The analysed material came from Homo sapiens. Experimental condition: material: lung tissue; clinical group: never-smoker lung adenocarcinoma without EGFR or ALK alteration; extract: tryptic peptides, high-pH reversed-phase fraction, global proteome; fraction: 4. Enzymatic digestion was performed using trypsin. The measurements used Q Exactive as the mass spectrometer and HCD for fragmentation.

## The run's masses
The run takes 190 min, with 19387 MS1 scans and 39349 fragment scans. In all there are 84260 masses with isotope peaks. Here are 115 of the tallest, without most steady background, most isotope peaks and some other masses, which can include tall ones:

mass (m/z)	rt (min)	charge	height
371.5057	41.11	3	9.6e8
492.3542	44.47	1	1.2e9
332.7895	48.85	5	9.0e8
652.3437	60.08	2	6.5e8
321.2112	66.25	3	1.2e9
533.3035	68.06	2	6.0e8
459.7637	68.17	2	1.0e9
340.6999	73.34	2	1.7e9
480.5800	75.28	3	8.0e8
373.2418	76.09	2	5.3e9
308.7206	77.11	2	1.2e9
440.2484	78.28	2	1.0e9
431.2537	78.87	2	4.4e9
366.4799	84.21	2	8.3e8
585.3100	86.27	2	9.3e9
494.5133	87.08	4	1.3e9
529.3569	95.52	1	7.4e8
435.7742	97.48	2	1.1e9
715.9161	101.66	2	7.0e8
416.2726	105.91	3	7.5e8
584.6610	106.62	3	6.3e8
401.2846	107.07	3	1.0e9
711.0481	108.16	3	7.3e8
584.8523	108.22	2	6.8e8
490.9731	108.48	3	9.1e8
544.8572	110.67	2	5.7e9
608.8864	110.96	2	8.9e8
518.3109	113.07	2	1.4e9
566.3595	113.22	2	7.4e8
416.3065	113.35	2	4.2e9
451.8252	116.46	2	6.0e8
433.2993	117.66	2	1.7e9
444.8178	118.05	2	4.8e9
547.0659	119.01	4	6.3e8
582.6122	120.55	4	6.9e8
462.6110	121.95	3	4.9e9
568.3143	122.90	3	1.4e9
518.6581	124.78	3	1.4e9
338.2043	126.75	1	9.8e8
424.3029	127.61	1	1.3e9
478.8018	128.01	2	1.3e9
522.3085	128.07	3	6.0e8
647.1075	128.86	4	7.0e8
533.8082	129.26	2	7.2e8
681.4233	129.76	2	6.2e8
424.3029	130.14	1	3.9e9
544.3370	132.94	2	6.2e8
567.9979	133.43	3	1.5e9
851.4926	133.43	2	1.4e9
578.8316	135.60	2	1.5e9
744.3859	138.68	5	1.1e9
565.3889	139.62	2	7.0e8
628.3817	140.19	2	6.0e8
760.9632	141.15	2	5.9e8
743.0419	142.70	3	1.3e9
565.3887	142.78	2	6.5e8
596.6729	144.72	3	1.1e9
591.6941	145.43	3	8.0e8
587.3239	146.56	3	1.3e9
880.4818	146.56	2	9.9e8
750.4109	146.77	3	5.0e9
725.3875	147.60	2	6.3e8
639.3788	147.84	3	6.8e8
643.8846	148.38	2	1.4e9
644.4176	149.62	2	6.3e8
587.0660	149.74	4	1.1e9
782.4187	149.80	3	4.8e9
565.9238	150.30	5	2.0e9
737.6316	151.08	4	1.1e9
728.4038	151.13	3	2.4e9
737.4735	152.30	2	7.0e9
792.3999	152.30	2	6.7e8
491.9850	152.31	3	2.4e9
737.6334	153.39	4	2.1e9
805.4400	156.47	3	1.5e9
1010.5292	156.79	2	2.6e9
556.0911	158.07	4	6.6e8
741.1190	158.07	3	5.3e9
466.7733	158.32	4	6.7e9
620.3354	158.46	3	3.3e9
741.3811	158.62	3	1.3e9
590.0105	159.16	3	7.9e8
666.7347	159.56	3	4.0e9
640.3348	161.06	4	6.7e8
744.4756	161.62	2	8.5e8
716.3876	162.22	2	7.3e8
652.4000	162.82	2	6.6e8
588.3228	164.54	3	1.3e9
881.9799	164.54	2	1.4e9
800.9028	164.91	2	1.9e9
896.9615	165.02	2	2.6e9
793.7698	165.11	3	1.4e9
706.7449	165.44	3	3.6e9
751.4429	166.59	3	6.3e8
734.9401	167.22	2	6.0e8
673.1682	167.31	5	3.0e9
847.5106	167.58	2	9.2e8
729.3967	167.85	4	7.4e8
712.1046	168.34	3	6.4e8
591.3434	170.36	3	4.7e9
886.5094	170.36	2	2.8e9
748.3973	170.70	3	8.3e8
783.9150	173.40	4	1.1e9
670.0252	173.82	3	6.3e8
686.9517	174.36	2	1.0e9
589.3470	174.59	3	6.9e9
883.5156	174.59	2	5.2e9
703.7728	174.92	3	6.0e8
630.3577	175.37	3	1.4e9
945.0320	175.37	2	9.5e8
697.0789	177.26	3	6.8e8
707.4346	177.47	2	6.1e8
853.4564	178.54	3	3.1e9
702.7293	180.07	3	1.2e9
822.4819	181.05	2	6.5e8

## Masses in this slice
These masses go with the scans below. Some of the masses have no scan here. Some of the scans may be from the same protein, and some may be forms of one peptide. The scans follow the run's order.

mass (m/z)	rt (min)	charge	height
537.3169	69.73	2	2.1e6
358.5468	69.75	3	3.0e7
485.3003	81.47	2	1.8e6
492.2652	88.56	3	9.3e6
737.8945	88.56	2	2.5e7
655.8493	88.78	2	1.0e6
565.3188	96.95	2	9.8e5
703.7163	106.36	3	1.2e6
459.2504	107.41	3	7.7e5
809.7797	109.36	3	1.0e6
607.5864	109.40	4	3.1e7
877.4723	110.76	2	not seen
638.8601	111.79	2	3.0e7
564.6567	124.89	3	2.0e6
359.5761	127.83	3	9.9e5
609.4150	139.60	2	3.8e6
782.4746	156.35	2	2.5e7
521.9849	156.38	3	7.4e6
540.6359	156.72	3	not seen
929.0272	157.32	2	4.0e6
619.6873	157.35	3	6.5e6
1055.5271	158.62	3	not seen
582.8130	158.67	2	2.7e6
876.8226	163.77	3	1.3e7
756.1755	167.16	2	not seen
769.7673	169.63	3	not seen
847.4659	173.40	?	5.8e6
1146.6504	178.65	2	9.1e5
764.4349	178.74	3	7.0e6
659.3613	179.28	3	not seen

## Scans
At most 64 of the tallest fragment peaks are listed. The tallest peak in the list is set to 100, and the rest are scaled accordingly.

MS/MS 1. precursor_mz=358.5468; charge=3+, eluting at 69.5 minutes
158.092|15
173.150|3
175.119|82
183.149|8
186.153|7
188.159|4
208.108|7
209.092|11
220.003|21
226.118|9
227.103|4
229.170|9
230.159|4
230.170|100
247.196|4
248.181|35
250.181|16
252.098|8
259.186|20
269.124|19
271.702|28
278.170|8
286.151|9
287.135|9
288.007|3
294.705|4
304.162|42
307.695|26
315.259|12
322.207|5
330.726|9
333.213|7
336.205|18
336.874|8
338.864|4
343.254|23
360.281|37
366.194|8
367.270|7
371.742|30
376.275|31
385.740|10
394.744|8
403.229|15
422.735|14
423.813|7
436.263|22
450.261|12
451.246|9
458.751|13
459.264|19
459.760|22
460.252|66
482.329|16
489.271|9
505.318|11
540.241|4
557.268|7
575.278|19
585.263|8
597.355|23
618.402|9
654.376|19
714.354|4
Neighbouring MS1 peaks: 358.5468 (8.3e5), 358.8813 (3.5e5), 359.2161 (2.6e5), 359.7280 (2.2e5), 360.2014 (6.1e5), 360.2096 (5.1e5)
Assigned peaks: y1 +R 175.119; y2 +E 304.162; y3 +V 403.229; y4 +G 460.252; y5 +D 575.278; y6²⁺ +R 366.194; b1 +[TMT6plex]-L 343.254; b2²⁺ +R 250.181; b3²⁺ +D 307.695; b4²⁺ +G 336.205; b5²⁺ +V 385.740; b6²⁺ +E 450.261; y1-NH3 158.092; y2-H2O 286.151; y2-NH3 287.135; y5-H2O 557.268; y6-NH3 714.354; b2-NH3 482.329; b3-NH3 597.355; b4-NH3 654.376; a1 315.259; whole tag 230.170
Candidate sequences:
1. [TMT6plex]-LRDGVER	very strong
From: EMILIN-1 (EMILIN1, Q9Y6C2)

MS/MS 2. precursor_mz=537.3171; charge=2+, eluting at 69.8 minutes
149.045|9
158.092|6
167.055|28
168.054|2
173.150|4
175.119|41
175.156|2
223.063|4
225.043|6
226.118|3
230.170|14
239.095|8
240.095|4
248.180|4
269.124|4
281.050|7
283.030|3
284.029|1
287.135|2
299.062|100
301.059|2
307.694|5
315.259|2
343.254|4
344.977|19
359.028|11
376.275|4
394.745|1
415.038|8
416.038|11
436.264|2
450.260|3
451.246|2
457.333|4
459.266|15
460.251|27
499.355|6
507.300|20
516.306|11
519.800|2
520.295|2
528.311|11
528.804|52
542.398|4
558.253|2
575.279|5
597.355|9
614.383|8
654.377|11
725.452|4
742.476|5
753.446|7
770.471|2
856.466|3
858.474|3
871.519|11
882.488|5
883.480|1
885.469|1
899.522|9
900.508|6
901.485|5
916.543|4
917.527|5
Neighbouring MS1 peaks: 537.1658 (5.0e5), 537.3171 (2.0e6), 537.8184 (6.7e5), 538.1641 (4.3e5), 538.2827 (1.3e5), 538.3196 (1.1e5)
Same neutral mass as scan 1, in a different charge state and at about the same time. Shared peaks include that scan's b1, b6²⁺, y1, y4 and y5.
Assigned peaks: y1 +R 175.119; y4 +GVE 460.251; y5 +D 575.279; b1 +[TMT6plex]-L 343.254; b2 +R 499.355; b3 +D 614.383; b5 +GV 770.471; b6 +E 899.522; b6²⁺ 450.260; y1-NH3 158.092; y2-NH3 287.135; y5-NH3 558.253; b3-NH3 597.355; b4-NH3 654.377; b5-NH3 753.446; b6-NH3 882.488; a1 315.259; a5 742.476; a6 871.519; p-H2O²⁺ 528.311; p-NH3²⁺ 528.804; whole tag 230.170
Candidate sequences:
1. [TMT6plex]-LRDGVER	strong
From: EMILIN-1 (EMILIN1, Q9Y6C2)

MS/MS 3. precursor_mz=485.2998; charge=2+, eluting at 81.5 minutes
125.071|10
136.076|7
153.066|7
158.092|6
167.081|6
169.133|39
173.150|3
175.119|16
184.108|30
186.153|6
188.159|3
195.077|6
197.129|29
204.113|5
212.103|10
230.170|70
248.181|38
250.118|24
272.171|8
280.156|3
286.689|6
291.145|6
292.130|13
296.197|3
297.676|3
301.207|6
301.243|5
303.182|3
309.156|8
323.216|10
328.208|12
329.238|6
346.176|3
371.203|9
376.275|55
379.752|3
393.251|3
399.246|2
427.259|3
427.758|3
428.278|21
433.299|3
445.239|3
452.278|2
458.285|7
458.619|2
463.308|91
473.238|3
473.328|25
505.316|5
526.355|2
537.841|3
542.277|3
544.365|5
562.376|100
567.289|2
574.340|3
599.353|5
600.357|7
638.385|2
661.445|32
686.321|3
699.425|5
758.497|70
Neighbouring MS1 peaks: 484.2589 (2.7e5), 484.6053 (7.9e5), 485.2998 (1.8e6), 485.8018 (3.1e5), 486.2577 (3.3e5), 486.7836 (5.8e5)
Assigned peaks: y1 +K[TMT6plex] 376.275; y2 +S 463.308; y3 +V 562.376; y4 +V 661.445; y5 +P 758.497; y5²⁺ 379.752; y6²⁺ +P 428.278; b2 +NP 212.103; b3 +P 309.156; y3-H2O 544.365; b2-NH3 195.077; b3-H2O 291.145; b3-NH3 292.130; a2 184.108; internal-PV-CO 169.133; internal-PV 197.129; internal-PVV 296.197; internal-PPVV 393.251; whole tag 230.170
Candidate sequences:
1. NPPVVSK[TMT6plex]	very strong
From: Bifunctional epoxide hydrolase 2 (EPHX2, P34913)

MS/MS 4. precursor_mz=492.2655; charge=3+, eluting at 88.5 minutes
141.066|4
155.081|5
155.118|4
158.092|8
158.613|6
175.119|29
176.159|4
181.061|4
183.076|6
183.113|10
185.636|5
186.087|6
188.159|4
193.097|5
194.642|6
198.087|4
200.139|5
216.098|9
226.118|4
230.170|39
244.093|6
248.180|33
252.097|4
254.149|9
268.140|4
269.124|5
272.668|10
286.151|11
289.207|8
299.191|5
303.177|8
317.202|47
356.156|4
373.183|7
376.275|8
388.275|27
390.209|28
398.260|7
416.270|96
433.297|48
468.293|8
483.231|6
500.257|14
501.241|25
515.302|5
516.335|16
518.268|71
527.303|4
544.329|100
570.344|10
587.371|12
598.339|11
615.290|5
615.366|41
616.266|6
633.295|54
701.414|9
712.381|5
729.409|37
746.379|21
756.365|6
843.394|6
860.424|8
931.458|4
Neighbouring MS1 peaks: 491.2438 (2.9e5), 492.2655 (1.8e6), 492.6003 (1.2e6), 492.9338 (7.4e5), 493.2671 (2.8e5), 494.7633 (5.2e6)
Assigned peaks: y1 +R 175.119; y2 +Q 303.177; y3 +S 390.209; y4 +Q 518.268; y5 +D 633.295; y6 +L 746.379; y7 +N 860.424; y8 +A 931.458; b1 +[TMT6plex]-S 317.202; b2 +V 416.270; b3 +Q 544.329; b4 +A 615.366; b5 +N 729.409; y1-NH3 158.092; y2-NH3 286.151; y3-NH3 373.183; y4-H2O 500.257; y4-NH3 501.241; y5-H2O 615.290; y5-NH3 616.266; y7-NH3 843.394; b2-H2O 398.260; b3-NH3 527.303; b4-NH3 598.339; b5-NH3 712.381; a1 289.207; a2 388.275; a3 516.335; a4 587.371; a5 701.414; internal-AN 186.087; internal-QS-H2O 198.087; internal-QS 216.098; internal-DQ 244.093; whole tag 230.170
Candidate sequences:
1. [TMT6plex]-SVQANLDQSQR	very strong
From: Inverted formin-2 (INF2, Q27J81)

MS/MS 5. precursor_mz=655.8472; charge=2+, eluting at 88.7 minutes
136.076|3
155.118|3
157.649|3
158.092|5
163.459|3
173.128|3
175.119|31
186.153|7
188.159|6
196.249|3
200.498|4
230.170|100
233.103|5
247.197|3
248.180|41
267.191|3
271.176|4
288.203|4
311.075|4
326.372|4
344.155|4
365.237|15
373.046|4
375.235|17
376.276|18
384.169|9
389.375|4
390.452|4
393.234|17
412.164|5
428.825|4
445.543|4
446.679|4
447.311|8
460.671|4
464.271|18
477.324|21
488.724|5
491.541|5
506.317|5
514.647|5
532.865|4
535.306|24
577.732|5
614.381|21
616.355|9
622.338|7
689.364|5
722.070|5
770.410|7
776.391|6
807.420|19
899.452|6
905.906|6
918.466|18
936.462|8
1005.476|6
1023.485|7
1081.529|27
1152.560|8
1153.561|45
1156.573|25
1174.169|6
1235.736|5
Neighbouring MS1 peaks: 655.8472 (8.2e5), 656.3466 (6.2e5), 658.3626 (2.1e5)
Assigned peaks: y1 +R 175.119; y2 +L 288.203; y3 +S 375.235; y6 +GQE 689.364; y7 +S 776.391; y9 +AA 918.466; b1 +[TMT6plex]-Y 393.234; b2 +A 464.271; b3 +A 535.306; b4 +S 622.338; b6 +GQ 807.420; b7 +E 936.462; b8 +S 1023.485; y1-NH3 158.092; y2-NH3 271.176; b8-H2O 1005.476; a1 365.237; internal-ASGQ 344.155; Y immonium 136.076; whole tag 230.170
Candidate sequences:
1. [TMT6plex]-YAASGQESLR	very strong
From: Rho GTPase-activating protein 32 (ARHGAP32, A7KAX9)

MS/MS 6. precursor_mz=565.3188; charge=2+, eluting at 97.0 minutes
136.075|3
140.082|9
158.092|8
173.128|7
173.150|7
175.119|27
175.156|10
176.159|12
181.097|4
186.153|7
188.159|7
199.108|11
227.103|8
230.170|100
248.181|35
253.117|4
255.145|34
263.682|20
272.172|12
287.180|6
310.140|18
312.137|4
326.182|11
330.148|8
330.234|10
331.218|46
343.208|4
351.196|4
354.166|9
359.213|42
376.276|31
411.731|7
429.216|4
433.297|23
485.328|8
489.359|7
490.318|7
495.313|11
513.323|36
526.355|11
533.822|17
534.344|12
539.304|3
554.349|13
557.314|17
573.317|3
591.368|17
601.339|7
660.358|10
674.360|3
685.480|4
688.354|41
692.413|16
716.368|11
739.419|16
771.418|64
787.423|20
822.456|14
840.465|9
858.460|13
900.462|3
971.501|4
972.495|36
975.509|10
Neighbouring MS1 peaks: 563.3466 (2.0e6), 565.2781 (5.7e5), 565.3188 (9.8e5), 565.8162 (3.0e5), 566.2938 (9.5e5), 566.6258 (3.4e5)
Assigned peaks: y1 +R 175.119; y2 +P 272.172; y3 +A 343.208; y5 +MV 573.317; y6 +T 674.360; y7 +P 771.418; b1 +[TMT6plex]-E 359.213; b3 +PT 557.314; b4 +M 688.354; b5 +V 787.423; b6 +A 858.460; y1-NH3 158.092; y2-NH3 255.145; y3-NH3 326.182; b3-H2O 539.304; a1 331.218; a4 660.358; internal-PTM-H2O 312.137; internal-PTM 330.148; internal-PTMV 429.216; whole tag 230.170
Candidate sequences:
1. [TMT6plex]-EPTMVAPR	strong
From: Inverted formin-2 (INF2, Q27J81)

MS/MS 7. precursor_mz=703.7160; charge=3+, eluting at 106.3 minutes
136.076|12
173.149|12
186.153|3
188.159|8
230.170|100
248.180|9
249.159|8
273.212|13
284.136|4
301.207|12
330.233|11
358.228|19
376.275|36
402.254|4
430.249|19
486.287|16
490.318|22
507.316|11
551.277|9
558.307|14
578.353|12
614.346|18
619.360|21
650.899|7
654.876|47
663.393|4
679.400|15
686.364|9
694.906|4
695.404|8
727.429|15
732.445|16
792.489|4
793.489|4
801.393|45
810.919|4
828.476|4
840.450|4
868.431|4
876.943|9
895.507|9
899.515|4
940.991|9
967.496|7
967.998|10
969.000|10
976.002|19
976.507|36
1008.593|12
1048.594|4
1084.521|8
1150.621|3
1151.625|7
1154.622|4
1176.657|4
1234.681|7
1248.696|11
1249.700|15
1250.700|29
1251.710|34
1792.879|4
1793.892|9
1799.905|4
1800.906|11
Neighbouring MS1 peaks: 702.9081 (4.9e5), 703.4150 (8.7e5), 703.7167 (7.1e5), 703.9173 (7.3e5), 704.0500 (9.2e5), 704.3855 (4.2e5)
Assigned peaks: y1 +K[TMT6plex] 376.275; y2 +N 490.318; y3 +E 619.360; y4 +L 732.445; y5 +Y 895.507; y6 +L 1008.593; y9²⁺ +SGR 654.876; y12²⁺ +QQD 840.450; b1 +[TMT6plex]-A 301.207; b2 +E 430.249; b3 +Q 558.307; b4 +Q 686.364; b5 +D 801.393; b8²⁺ +SGR 551.277; b8-NH3 1084.521; a1 273.212; a2 402.254; Y immonium 136.076; whole tag 230.170
Candidate sequences:
1. [TMT6plex]-AEQQDSGRLYLENK[TMT6plex]	very strong
From: Cell cycle and apoptosis regulator protein 2 (CCAR2, Q8N163)

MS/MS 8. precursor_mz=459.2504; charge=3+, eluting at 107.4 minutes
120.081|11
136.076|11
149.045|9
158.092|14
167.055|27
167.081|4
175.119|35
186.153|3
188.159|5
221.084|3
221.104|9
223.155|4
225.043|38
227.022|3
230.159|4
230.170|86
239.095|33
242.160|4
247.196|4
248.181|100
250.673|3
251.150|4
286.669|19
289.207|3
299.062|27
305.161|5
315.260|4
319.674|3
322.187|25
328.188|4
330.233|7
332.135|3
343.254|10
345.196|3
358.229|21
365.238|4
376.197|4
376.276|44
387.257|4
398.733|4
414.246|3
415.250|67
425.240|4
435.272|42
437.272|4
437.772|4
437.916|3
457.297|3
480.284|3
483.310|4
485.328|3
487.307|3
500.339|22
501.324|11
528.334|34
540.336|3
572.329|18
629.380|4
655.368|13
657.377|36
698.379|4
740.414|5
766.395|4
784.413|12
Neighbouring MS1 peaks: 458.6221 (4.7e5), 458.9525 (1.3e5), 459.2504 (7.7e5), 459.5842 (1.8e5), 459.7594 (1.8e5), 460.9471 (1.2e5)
Assigned peaks: y1 +R 175.119; y2 +F 322.187; y3 +L 435.272; y4 +H 572.329; y4²⁺ 286.669; b1 +[TMT6plex]-Q 358.229; b2 +G 415.250; b3 +I 528.334; b4 +E 657.377; y1-NH3 158.092; y2-NH3 305.161; y5-CH4SO 655.368; y6-CH4SO 784.413; b5-CH4SO 740.414; a1 330.233; a2 387.257; a3 500.339; a4 629.380; p-CH4SO³⁺ 437.916; F immonium 120.081; whole tag 230.170
Candidate sequences:
1. [TMT6plex]-QGIEM[Oxidation]HLFR	very strong
From: Beta-2-syntrophin (SNTB2, Q13425)

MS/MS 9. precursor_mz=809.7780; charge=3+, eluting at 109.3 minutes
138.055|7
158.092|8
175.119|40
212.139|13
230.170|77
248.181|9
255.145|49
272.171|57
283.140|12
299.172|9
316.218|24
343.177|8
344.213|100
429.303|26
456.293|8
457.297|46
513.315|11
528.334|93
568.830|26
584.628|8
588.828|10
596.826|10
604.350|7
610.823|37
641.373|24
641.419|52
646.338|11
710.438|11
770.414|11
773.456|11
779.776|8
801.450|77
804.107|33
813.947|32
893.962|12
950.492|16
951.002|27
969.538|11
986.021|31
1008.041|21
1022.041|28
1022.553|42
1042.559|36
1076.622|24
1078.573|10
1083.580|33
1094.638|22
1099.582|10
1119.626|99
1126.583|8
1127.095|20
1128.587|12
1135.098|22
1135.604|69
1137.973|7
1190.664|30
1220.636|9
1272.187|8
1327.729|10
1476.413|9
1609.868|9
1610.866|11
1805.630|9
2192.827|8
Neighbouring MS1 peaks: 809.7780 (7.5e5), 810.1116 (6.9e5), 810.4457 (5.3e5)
Assigned peaks: y1 +R 175.119; y2 +P 272.171; y4 +AI 456.293; y5 +G 513.315; y6 +Q 641.373; y7 +E 770.414; y10²⁺ +PLR 568.830; y11²⁺ +A 604.350; y15²⁺ 813.947; y16²⁺ +C[Carbamidomethyl] 893.962; y18²⁺ +AL 986.021; y19²⁺ +L 1042.559; b1 +[TMT6plex]-N 344.213; b2 +L 457.297; b3 +A 528.334; b4 +L 641.419; b5 +C[Carbamidomethyl] 801.450; b7 +PA 969.538; b8 +N 1083.580; b9 +H 1220.636; b9²⁺ 610.823; b10²⁺ +A 646.338; b17²⁺ 1022.041; b18²⁺ +I 1078.573; y1-NH3 158.092; y2-NH3 255.145; y10-NH3 1119.626; y11-NH3 1190.664; y12-NH3 1327.729; y15-NH3 1609.868; a1 316.218; a2 429.303; a5 773.456; p-NH3³⁺ 804.107; internal-PAN 283.140; whole tag 230.170; y15-NH3 iso1 1610.866
Candidate sequences:
1. [TMT6plex]-NLALC[Carbamidomethyl]PANHAPLREQGAIPR	very strong
From: Catenin beta-1 (CTNNB1, P35222)

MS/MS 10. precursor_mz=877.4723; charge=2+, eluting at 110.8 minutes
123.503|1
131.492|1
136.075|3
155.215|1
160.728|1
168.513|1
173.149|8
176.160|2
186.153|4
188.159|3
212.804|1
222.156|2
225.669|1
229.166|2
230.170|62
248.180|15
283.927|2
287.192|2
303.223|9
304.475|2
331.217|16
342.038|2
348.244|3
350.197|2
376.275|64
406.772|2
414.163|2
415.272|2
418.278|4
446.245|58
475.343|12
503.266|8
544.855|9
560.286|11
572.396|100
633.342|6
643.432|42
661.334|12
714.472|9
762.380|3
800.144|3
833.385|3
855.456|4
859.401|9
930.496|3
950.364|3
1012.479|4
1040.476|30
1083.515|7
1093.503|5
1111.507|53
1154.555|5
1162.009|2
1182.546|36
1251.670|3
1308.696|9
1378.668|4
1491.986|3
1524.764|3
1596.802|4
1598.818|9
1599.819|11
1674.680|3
Assigned peaks: y1 +K[TMT6plex] 376.275; y2 +V 475.343; y3 +P 572.396; y4 +A 643.432; y5 +A 714.472; y10 1251.670; y11 +G 1308.696; b1 +[TMT6plex]-T 331.217; b2 +D 446.245; b3 +G 503.266; b4 +G 560.286; b5 +T 661.334; b6 +T 762.380; b8 +DY 1040.476; b9 +A 1111.507; b10 +A 1182.546; b12 +PV 1378.668; b7-H2O 859.401; b9-H2O 1093.503; a1 303.223; a5 633.342; a8 1012.479; a9 1083.515; a10 1154.555; Y immonium 136.075; whole tag 230.170
Candidate sequences:
1. [TMT6plex]-TDGGTTDYAAPVK[TMT6plex]	very strong
From: Immunoglobulin heavy variable 3-15 (IGHV3-15, A0A0B4J1V0)

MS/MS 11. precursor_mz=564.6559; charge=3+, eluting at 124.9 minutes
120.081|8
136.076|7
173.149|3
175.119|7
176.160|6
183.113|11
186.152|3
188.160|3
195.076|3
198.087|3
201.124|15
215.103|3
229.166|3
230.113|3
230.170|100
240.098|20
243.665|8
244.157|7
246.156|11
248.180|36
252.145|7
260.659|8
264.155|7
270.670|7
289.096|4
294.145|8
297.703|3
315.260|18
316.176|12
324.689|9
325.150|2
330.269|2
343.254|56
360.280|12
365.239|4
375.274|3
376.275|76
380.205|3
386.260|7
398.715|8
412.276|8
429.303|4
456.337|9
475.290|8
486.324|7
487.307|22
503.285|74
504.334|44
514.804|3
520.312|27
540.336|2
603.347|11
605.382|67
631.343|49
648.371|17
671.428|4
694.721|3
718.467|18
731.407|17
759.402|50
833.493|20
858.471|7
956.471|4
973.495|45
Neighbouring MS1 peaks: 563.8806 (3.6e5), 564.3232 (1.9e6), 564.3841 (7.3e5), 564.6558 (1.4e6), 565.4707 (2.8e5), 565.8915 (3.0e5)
Assigned peaks: y1 +K[TMT6plex] 376.275; y2 +Q 504.334; y3 +T 605.382; y4 +I 718.467; y5 +D 833.493; b1 +[TMT6plex]-L 343.254; b2 +C[Carbamidomethyl] 503.285; b3 +Q 631.343; b4 +Q 759.402; b5 +V 858.471; b6 +D 973.495; y2-H2O 486.324; y2-NH3 487.307; y2-NH3²⁺ 244.157; b6-NH3 956.471; a1 315.260; a2 475.290; a3 603.347; a4 731.407; internal-VD 215.103; internal-TQ 230.113; internal-C[Carbamidomethyl]Q 289.096; whole tag 230.170
Candidate sequences:
1. [TMT6plex]-LC[Carbamidomethyl]QQVDITQK[TMT6plex] as its M+1 isotope	very strong
From: Mitofusin-1 (MFN1, Q8IWA4)

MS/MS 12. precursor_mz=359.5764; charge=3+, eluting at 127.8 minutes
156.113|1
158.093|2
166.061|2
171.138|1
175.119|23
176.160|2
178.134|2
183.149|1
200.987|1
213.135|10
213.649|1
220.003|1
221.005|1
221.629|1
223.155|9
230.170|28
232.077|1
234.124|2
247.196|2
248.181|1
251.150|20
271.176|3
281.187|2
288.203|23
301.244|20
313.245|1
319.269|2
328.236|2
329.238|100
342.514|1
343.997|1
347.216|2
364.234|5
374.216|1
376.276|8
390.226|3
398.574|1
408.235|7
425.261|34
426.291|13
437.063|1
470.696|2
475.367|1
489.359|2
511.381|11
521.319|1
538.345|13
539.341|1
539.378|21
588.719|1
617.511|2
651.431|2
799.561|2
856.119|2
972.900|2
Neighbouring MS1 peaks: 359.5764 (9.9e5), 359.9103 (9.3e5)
Assigned peaks: y1 +R 175.119; y2 +L 288.203; y3 +H 425.261; y3²⁺ 213.135; y4 +L 538.345; y5 +L 651.431; b1 +[TMT6plex]-V 329.238; b2 +P 426.291; b3 +L 539.378; y1-NH3 158.093; y2-NH3 271.176; y3-NH3 408.235; y4-NH3 521.319; a1 301.244; a3 511.381; internal-LH-CO 223.155; internal-LH 251.150; internal-LLH 364.234; whole tag 230.170
Candidate sequences:
1. [TMT6plex]-VPLLHLR	very strong
From: Rho GTPase-activating protein 32 (ARHGAP32, A7KAX9)

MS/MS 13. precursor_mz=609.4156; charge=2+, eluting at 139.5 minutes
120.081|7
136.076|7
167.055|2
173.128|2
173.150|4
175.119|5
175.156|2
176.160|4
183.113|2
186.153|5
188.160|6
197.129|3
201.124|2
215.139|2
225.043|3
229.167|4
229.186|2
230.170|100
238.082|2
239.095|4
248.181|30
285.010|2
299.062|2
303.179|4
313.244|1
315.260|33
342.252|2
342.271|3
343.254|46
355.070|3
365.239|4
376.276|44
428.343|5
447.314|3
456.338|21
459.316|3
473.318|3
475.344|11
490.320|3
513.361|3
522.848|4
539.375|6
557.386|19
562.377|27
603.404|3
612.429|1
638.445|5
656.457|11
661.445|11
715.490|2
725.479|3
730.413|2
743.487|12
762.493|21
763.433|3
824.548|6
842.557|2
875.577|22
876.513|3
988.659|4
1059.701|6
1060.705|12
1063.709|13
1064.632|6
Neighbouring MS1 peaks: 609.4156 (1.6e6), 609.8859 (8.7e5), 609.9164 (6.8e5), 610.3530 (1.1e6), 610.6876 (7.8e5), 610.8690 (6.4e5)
Assigned peaks: y1 +K[TMT6plex] 376.276; y2 +V 475.344; y3 +S 562.377; y4 +V 661.445; y5 +T 762.493; y6 +I 875.577; b1 +[TMT6plex]-I 343.254; b2 +I 456.338; b3 +T 557.386; b4 +V 656.457; b5 +S 743.487; b6 +V 842.557; b3-H2O 539.375; b4-H2O 638.445; b5-H2O 725.479; b6-H2O 824.548; a1 315.260; a2 428.343; a5 715.490; internal-TV-CO 173.128; internal-TV-H2O 183.113; internal-IT-H2O 197.129; internal-TV 201.124; internal-IT 215.139; whole tag 230.170
Candidate sequences:
1. [TMT6plex]-IITVSVK[TMT6plex]	very strong
From: Eukaryotic translation initiation factor 4 gamma 3 (EIF4G3, O43432)

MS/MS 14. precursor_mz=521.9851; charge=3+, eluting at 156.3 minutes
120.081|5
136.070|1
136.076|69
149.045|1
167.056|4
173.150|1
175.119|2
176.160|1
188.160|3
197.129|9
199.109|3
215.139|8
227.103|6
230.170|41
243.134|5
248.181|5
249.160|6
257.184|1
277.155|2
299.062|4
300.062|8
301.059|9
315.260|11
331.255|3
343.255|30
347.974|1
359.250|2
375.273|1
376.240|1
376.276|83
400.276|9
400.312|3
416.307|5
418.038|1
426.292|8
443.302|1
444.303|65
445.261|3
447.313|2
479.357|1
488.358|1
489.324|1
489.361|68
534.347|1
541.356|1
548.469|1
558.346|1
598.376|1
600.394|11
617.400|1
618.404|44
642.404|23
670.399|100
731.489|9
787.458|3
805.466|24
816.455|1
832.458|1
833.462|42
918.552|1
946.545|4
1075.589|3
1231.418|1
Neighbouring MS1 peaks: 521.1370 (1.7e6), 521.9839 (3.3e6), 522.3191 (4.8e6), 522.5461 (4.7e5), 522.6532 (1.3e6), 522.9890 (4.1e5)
Assigned peaks: y1 +K[TMT6plex] 376.276; y2 +L 489.361; y3 +E 618.404; y4 +L 731.489; b1 +[TMT6plex]-L 343.255; b2 +T 444.303; b3 +P 541.356; b4 +E 670.399; b5 +Y 833.462; b6 +L 946.545; b7 +E 1075.589; y1-NH3 359.250; y3-H2O 600.394; b2-H2O 426.292; a1 315.260; a2 416.307; a4 642.404; a5 805.466; a6 918.552; internal-TP 199.109; internal-LE-CO 215.139; internal-PE 227.103; internal-LE 243.134; internal-YL-CO 249.160; internal-YL 277.155; Y immonium 136.076; whole tag 230.170
Candidate sequences:
1. [TMT6plex]-LTPEYLELK[TMT6plex]	very strong
From: Erlin-1 (ERLIN1, O75477)

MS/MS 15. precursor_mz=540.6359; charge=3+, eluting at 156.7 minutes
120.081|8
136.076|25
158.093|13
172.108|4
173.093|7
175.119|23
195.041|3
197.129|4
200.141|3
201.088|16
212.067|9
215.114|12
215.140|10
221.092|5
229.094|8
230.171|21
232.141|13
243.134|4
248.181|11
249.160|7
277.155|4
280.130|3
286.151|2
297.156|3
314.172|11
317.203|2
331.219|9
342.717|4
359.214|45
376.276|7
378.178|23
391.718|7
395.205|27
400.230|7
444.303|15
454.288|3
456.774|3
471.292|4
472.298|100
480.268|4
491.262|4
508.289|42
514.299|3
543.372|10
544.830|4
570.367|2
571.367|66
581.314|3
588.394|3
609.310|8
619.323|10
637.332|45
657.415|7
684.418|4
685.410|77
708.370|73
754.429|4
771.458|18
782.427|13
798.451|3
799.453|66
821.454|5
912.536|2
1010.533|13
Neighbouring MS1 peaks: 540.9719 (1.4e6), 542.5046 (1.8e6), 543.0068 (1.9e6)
Assigned peaks: y1 +R 175.119; y2 +G 232.141; y3 +Y 395.205; y4 +I 508.289; y5 +E 637.332; y6 +A 708.370; y7 +L 821.454; b1 +[TMT6plex]-E 359.214; b2 +L 472.298; b3 +V 571.367; b4 +N 685.410; b5 +N 799.453; b6 +L 912.536; y1-NH3 158.093; y2-NH3 215.114; y3-NH3 378.178; y4-NH3 491.262; y5-H2O 619.323; b2-H2O 454.288; b5-NH3 782.427; a1 331.219; a2 444.303; a3 543.372; a4 657.415; a5 771.458; internal-AE-CO 173.093; internal-AE 201.088; internal-EI-CO 215.140; internal-YG 221.092; internal-NN 229.094; internal-EI 243.134; internal-IY-CO 249.160; internal-IY 277.155; internal-LAE 314.172; Y immonium 136.076; whole tag 230.171
Candidate sequences:
1. [TMT6plex]-ELVNNLAEIYGR	very strong
From: EH domain-containing protein 3 (EHD3, Q9NZN3)

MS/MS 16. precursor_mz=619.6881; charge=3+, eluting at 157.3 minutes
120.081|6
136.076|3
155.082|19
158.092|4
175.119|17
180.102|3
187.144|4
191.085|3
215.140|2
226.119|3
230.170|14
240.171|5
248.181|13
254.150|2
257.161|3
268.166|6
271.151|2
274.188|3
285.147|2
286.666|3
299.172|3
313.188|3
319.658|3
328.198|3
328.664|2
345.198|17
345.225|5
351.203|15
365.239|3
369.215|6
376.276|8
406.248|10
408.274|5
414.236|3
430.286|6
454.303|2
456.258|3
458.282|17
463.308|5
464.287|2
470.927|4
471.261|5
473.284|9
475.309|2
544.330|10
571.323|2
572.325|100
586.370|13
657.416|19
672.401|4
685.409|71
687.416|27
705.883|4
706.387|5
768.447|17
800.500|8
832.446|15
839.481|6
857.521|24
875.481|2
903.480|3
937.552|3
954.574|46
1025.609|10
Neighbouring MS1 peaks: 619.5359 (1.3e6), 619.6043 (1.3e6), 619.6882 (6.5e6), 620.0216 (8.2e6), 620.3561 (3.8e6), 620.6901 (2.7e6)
Assigned peaks: y1 +R 175.119; y2 +V 274.188; y3 +A 345.225; y4 +Q 473.284; y5 +I 586.370; y6 +T 687.416; y7 +L 800.500; y8 +G 857.521; y9 +P 954.574; y10 +A 1025.609; b1 +[TMT6plex]-D 345.198; b2 +L 458.282; b3 +N 572.325; b4 +L 685.409; b5 +M[Oxidation] 832.446; b6 +A 903.480; y1-NH3 158.092; y2-NH3 257.161; y3-NH3 328.198; y4-NH3 456.258; y9-NH3 937.552; b5-CH4SO 768.447; b6-CH4SO 839.481; a2 430.286; a3 544.330; a4 657.416; internal-PG 155.082; internal-LT-CO 187.144; internal-LT 215.140; internal-APG 226.119; internal-PGL 268.166; internal-QAV 299.172; internal-IQA 313.188; internal-PGLT 369.215; internal-TIQA 414.236; whole tag 230.170
Candidate sequences:
1. [TMT6plex]-DLNLM[Oxidation]APGLTIQAVR	very strong
From: Erlin-1 (ERLIN1, O75477)

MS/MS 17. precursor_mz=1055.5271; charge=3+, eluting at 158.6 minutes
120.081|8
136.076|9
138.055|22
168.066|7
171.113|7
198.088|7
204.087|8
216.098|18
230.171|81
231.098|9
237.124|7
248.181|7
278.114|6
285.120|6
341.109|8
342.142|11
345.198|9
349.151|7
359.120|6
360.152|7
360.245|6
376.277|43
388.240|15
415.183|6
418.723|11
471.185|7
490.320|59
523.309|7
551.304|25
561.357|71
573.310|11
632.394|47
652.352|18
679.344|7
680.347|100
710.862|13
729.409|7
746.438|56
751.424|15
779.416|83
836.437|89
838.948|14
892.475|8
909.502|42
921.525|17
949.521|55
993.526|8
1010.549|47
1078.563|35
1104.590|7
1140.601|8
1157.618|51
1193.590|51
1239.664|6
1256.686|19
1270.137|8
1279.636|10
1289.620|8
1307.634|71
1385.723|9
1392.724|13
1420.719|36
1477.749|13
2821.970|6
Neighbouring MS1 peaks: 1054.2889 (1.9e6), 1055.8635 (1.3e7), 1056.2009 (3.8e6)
Assigned peaks: y1 +K[TMT6plex] 376.277; y2 +N 490.320; y3 +A 561.357; y4 +A 632.394; y5 +N 746.438; y6 +Y 909.502; y7 +T 1010.549; y8 +F 1157.618; y9 +V 1256.686; y10 +E 1385.723; b2 +[TMT6plex]-GT 388.240; b3 +Y 551.304; b4 +E 680.347; b5 +V 779.416; b6 +G 836.437; b7 +L 949.521; b8 +E 1078.563; b9 +D 1193.590; b10 +N 1307.634; b11 +I 1420.719; b12 +G 1477.749; y5-NH3 729.409; y6-NH3 892.475; y7-NH3 993.526; y8-NH3 1140.601; y9-NH3 1239.664; b10-H2O 1289.620; a2 360.245; a3 523.309; a4 652.352; a5 751.424; a7 921.525; a10 1279.636; a11 1392.724; internal-GL 171.113; internal-NT-H2O 198.088; internal-NT 216.098; internal-TE 231.098; internal-YN 278.114; internal-EDN-H2O 341.109; internal-YNA 349.151; internal-EDN 359.120; internal-GSNT 360.152; internal-GLED 415.183; F immonium 120.081; Y immonium 136.076; whole tag 230.171
Candidate sequences:
1. [TMT6plex]-GTYEVGLEDNIGSNTEVFTYNAANK[TMT6plex]	very strong
From: Nidogen-2 (NID2, Q14112)

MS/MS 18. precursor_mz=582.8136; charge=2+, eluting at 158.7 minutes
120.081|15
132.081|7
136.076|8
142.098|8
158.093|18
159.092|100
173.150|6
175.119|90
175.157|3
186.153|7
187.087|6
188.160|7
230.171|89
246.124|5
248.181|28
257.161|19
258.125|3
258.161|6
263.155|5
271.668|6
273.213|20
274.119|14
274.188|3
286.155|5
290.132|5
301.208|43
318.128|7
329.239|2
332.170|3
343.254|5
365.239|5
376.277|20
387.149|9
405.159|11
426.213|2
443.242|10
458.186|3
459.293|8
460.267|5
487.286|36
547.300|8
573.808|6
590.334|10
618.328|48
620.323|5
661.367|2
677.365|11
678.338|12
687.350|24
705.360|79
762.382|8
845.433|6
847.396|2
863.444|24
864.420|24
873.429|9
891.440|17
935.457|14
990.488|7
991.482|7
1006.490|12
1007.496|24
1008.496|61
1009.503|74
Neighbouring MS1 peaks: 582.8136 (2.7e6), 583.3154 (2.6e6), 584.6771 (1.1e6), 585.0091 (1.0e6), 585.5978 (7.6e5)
Assigned peaks: y1 +R 175.119; y2 +V 274.188; y3 +W 460.267; y4 +S 547.300; y5 +M 678.338; y6 +W 864.420; b1 +[TMT6plex]-A 301.208; b2 +W 487.286; b3 +M 618.328; b4 +S 705.360; b5 +W 891.440; y1-NH3 158.093; y2-NH3 257.161; y3-NH3 443.242; y6-NH3 847.396; b4-H2O 687.350; b5-H2O 873.429; a1 273.213; a2 459.293; a3 590.334; a4 677.365; a5 863.444; p-H2O²⁺ 573.808; internal-SW-CO 246.124; internal-WV-CO 258.161; internal-SW 274.119; internal-WV 286.155; internal-WM-CO 290.132; internal-WM 318.128; internal-WMS-H2O 387.149; internal-WMS 405.159; W immonium 159.092; whole tag 230.171
Candidate sequences:
1. [TMT6plex]-AWMSWVR	very strong
From: Immunoglobulin heavy variable 3-15 (IGHV3-15, A0A0B4J1V0)

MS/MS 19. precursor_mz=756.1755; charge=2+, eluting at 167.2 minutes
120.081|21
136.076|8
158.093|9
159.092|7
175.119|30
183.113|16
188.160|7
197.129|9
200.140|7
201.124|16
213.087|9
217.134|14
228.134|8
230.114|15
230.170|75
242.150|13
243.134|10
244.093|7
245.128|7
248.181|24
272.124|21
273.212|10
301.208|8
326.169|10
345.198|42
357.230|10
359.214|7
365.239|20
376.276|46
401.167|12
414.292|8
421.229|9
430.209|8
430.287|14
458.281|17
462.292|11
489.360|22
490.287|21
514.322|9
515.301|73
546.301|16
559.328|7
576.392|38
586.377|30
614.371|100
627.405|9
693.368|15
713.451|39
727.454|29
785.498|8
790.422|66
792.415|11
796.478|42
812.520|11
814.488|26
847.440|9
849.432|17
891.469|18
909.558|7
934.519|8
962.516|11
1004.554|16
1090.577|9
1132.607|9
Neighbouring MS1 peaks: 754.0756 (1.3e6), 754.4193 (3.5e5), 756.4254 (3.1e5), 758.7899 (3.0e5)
Assigned peaks: no assignments
Candidate sequences: not identified

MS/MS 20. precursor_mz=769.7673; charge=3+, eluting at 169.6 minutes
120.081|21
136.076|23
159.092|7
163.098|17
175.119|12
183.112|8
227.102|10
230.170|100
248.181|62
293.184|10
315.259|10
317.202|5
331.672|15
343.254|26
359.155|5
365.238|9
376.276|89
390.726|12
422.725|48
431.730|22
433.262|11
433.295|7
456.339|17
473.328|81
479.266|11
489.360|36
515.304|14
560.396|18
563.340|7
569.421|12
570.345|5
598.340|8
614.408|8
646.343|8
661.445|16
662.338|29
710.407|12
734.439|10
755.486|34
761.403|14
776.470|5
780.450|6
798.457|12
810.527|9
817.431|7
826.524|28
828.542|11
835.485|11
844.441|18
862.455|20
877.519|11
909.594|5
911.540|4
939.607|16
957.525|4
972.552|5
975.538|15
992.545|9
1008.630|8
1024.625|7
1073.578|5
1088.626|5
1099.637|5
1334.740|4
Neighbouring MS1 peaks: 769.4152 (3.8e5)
Assigned peaks: y1 +K[TMT6plex] 376.276; y2 +L 489.360; y3 +A 560.396; y4 +T 661.445; y5 +D 776.470; y6 +T 877.519; y7 +D 992.545; b3 +[TMT6plex]-DLG 515.304; b4 +M[Oxidation] 662.338; b5 +V 761.403; b6 +T 862.455; b7 +I 975.538; b8 +L 1088.626; b4-CH4SO 598.340; b6-CH4SO 798.457; b6-H2O 844.441; b7-CH4SO 911.540; b7-H2O 957.525; b8-CH4SO 1024.625; a1 317.202; whole tag 230.170
Candidate sequences:
1. [TMT6plex]-DLGM[Oxidation]VTILVQDTDTALK[TMT6plex]	very strong
From: Bifunctional epoxide hydrolase 2 (EPHX2, P34913)

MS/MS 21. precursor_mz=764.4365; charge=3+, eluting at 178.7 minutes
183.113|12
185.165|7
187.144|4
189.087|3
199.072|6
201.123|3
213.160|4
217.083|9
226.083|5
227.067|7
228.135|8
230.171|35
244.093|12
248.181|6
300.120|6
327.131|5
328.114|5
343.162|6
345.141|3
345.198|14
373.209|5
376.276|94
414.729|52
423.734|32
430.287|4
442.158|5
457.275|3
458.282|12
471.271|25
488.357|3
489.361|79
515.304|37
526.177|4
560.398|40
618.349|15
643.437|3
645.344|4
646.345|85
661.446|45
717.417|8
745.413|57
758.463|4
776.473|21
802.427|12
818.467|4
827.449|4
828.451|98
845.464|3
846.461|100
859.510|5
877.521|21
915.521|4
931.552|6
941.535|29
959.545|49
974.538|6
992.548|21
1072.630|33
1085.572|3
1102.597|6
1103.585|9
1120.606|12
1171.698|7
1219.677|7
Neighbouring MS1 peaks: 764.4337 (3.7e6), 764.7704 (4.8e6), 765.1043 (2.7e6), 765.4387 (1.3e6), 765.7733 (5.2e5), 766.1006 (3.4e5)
Compared with scan 20, the neutral mass is about 15.99 Da lighter. Shared peaks include that scan's b3, y1, y2, y3, y4, y5, y6 and y7. Moved by the same mass: scan 20's b4 to 646.345, b5 to 745.413, b6 to 846.461, b7 to 959.545, b8 to 1072.630.
Assigned peaks: y1 +K[TMT6plex] 376.276; y2 +L 489.361; y3 +A 560.398; y4 +T 661.446; y5 +D 776.473; y6 +T 877.521; y7 +D 992.548; y8 +Q 1120.606; y9 +V 1219.677; b1 +[TMT6plex]-D 345.198; b2 +L 458.282; b3 +G 515.304; b4 +M 646.345; b5 +V 745.413; b6 +T 846.461; b7 +I 959.545; b8 +L 1072.630; b9 +V 1171.698; y4-H2O 643.437; y5-H2O 758.463; y6-H2O 859.510; y7-H2O 974.538; y8-H2O 1102.597; y8-NH3 1103.585; b6-H2O 828.451; b7-H2O 941.535; a2 430.287; a4 618.349; a5 717.417; a6 818.467; a7 931.552; internal-VT-H2O 183.113; internal-LV-CO 185.165; internal-DT-CO 189.087; internal-DT-H2O 199.072; internal-VT 201.123; internal-LV 213.160; internal-DT 217.083; internal-VQ 228.135; internal-QD 244.093; internal-QDT-H2O 327.131; internal-VQD 343.162; internal-QDT 345.141; whole tag 230.171
Candidate sequences:
1. [TMT6plex]-DLGMVTILVQDTDTALK[TMT6plex]	very strong
From: Bifunctional epoxide hydrolase 2 (EPHX2, P34913)

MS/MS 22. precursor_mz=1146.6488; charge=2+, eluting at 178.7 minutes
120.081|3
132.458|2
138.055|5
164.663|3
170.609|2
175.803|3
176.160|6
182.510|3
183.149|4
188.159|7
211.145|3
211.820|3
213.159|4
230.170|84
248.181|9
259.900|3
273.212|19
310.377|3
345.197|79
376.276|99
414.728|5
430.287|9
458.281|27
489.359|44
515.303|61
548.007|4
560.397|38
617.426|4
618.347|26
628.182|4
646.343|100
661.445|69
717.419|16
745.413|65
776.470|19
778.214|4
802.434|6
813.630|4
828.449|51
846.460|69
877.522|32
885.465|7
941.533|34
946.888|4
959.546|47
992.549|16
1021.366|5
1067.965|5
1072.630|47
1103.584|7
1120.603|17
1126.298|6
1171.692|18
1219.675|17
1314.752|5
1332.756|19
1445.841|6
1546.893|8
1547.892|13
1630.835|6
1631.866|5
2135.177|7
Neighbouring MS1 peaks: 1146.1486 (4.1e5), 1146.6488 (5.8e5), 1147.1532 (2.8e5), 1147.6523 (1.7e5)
Assigned peaks: y1 +K[TMT6plex] 376.276; y2 +L 489.359; y3 +A 560.397; y4 +T 661.445; y5 +D 776.470; y6 +T 877.522; y7 +D 992.549; y8 +Q 1120.603; y9 +V 1219.675; y10 +L 1332.756; y11 +I 1445.841; y12 +T 1546.893; b1 +[TMT6plex]-D 345.197; b2 +L 458.281; b3 +G 515.303; b4 +M 646.343; b5 +V 745.413; b6 +T 846.460; b7 +I 959.546; b8 +L 1072.630; b9 +V 1171.692; y8-NH3 1103.584; y10-H2O 1314.752; b6-H2O 828.449; b7-H2O 941.533; a2 430.287; a4 618.347; a5 717.419; internal-LV 213.159; whole tag 230.170; y12 iso1 1547.892
Candidate sequences:
1. [TMT6plex]-DLGMVTILVQDTDTALK[TMT6plex] as its M+1 isotope	very strong
From: Bifunctional epoxide hydrolase 2 (EPHX2, P34913)

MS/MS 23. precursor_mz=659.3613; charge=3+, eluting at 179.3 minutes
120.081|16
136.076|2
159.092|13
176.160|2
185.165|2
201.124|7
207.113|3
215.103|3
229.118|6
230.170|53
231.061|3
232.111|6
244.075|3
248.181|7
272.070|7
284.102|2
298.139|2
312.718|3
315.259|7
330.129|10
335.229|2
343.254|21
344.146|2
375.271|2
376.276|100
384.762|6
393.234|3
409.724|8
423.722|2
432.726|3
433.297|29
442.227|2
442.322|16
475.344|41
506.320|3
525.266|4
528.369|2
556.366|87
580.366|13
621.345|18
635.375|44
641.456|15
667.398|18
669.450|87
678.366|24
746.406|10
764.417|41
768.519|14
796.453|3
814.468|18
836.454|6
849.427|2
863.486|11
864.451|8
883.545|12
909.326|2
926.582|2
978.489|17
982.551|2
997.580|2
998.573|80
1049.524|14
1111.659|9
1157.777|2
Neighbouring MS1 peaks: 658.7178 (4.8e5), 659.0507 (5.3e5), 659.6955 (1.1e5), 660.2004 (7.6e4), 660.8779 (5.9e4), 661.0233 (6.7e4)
Assigned peaks: y1 +K[TMT6plex] 376.276; y2 +G 433.297; y3 +F 580.366; y4 +S 667.398; y5 +F 814.468; b1 +[TMT6plex]-Y 393.234; b2 +L 506.320; b3 +D 621.345; b4 +G 678.366; b5 +W 864.451; b6 +N 978.489; b7 +A 1049.524; y5-H2O 796.453; a5 836.454; F immonium 120.081; Y immonium 136.076; W immonium 159.092; whole tag 230.170
Candidate sequences:
1. [TMT6plex]-YLDGWNAIFSFGK[TMT6plex]	very strong
From: Sterol 26-hydroxylase, mitochondrial (CYP27A1, Q02318)

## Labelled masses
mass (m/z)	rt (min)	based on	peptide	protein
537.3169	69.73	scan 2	[TMT6plex]-LRDGVER	EMILIN1
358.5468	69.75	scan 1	[TMT6plex]-LRDGVER	EMILIN1
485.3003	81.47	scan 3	NPPVVSK[TMT6plex]	EPHX2
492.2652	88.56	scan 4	[TMT6plex]-SVQANLDQSQR	INF2
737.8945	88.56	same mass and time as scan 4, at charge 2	[TMT6plex]-SVQANLDQSQR	INF2
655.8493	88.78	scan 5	[TMT6plex]-YAASGQESLR	ARHGAP32
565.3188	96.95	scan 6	[TMT6plex]-EPTMVAPR	INF2
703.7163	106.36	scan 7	[TMT6plex]-AEQQDSGRLYLENK[TMT6plex]	CCAR2
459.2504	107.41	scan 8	[TMT6plex]-QGIEM[Oxidation]HLFR	SNTB2
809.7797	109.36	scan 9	[TMT6plex]-NLALC[Carbamidomethyl]PANHAPLREQGAIPR	CTNNB1
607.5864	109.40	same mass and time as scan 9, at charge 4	[TMT6plex]-NLALC[Carbamidomethyl]PANHAPLREQGAIPR	CTNNB1
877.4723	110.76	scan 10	[TMT6plex]-TDGGTTDYAAPVK[TMT6plex]	IGHV3-15
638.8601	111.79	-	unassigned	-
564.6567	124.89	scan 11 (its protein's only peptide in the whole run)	[TMT6plex]-LC[Carbamidomethyl]QQVDITQK[TMT6plex] as its M+1 isotope	MFN1 (rests on one peptide)
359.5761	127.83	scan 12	[TMT6plex]-VPLLHLR	ARHGAP32
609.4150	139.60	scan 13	[TMT6plex]-IITVSVK[TMT6plex]	EIF4G3
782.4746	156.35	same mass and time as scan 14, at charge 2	[TMT6plex]-LTPEYLELK[TMT6plex]	ERLIN1
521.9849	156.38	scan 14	[TMT6plex]-LTPEYLELK[TMT6plex]	ERLIN1
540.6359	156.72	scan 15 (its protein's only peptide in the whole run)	[TMT6plex]-ELVNNLAEIYGR	EHD3 (rests on one peptide)
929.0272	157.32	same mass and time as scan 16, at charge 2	[TMT6plex]-DLNLM[Oxidation]APGLTIQAVR	ERLIN1
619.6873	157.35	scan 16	[TMT6plex]-DLNLM[Oxidation]APGLTIQAVR	ERLIN1
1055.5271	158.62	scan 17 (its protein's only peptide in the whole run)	[TMT6plex]-GTYEVGLEDNIGSNTEVFTYNAANK[TMT6plex]	NID2 (rests on one peptide)
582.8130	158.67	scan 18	[TMT6plex]-AWMSWVR	IGHV3-15
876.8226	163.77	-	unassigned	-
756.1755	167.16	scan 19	unassigned	-
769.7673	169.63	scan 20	[TMT6plex]-DLGM[Oxidation]VTILVQDTDTALK[TMT6plex]	EPHX2
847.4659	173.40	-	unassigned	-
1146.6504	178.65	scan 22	[TMT6plex]-DLGMVTILVQDTDTALK[TMT6plex] as its M+1 isotope	EPHX2
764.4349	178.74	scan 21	[TMT6plex]-DLGMVTILVQDTDTALK[TMT6plex]	EPHX2
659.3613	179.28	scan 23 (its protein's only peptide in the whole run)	[TMT6plex]-YLDGWNAIFSFGK[TMT6plex]	CYP27A1 (rests on one peptide)

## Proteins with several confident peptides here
- Scans 3, 20, 21 and 22: 2 peptides of Bifunctional epoxide hydrolase 2 (EPHX2, P34913). These scans cover residues 195-211 and 548-554 of its 555 residues.
- Scans 4 and 6: 2 peptides of Inverted formin-2 (INF2, Q27J81). These scans cover residues 359-369 and 615-622 of its 1249 residues.
- Scans 5 and 12: 2 peptides of Rho GTPase-activating protein 32 (ARHGAP32, A7KAX9). These scans cover residues 1392-1398 and 1927-1936 of its 2087 residues.
- Scans 10 and 18: 2 peptides of Immunoglobulin heavy variable 3-15 (IGHV3-15, A0A0B4J1V0). These scans cover residues 51-57 and 74-86 of its 119 residues.
- Scans 14 and 16: 2 peptides of Erlin-1 (ERLIN1, O75477). These scans cover residues 157-171 and 278-286 of its 348 residues.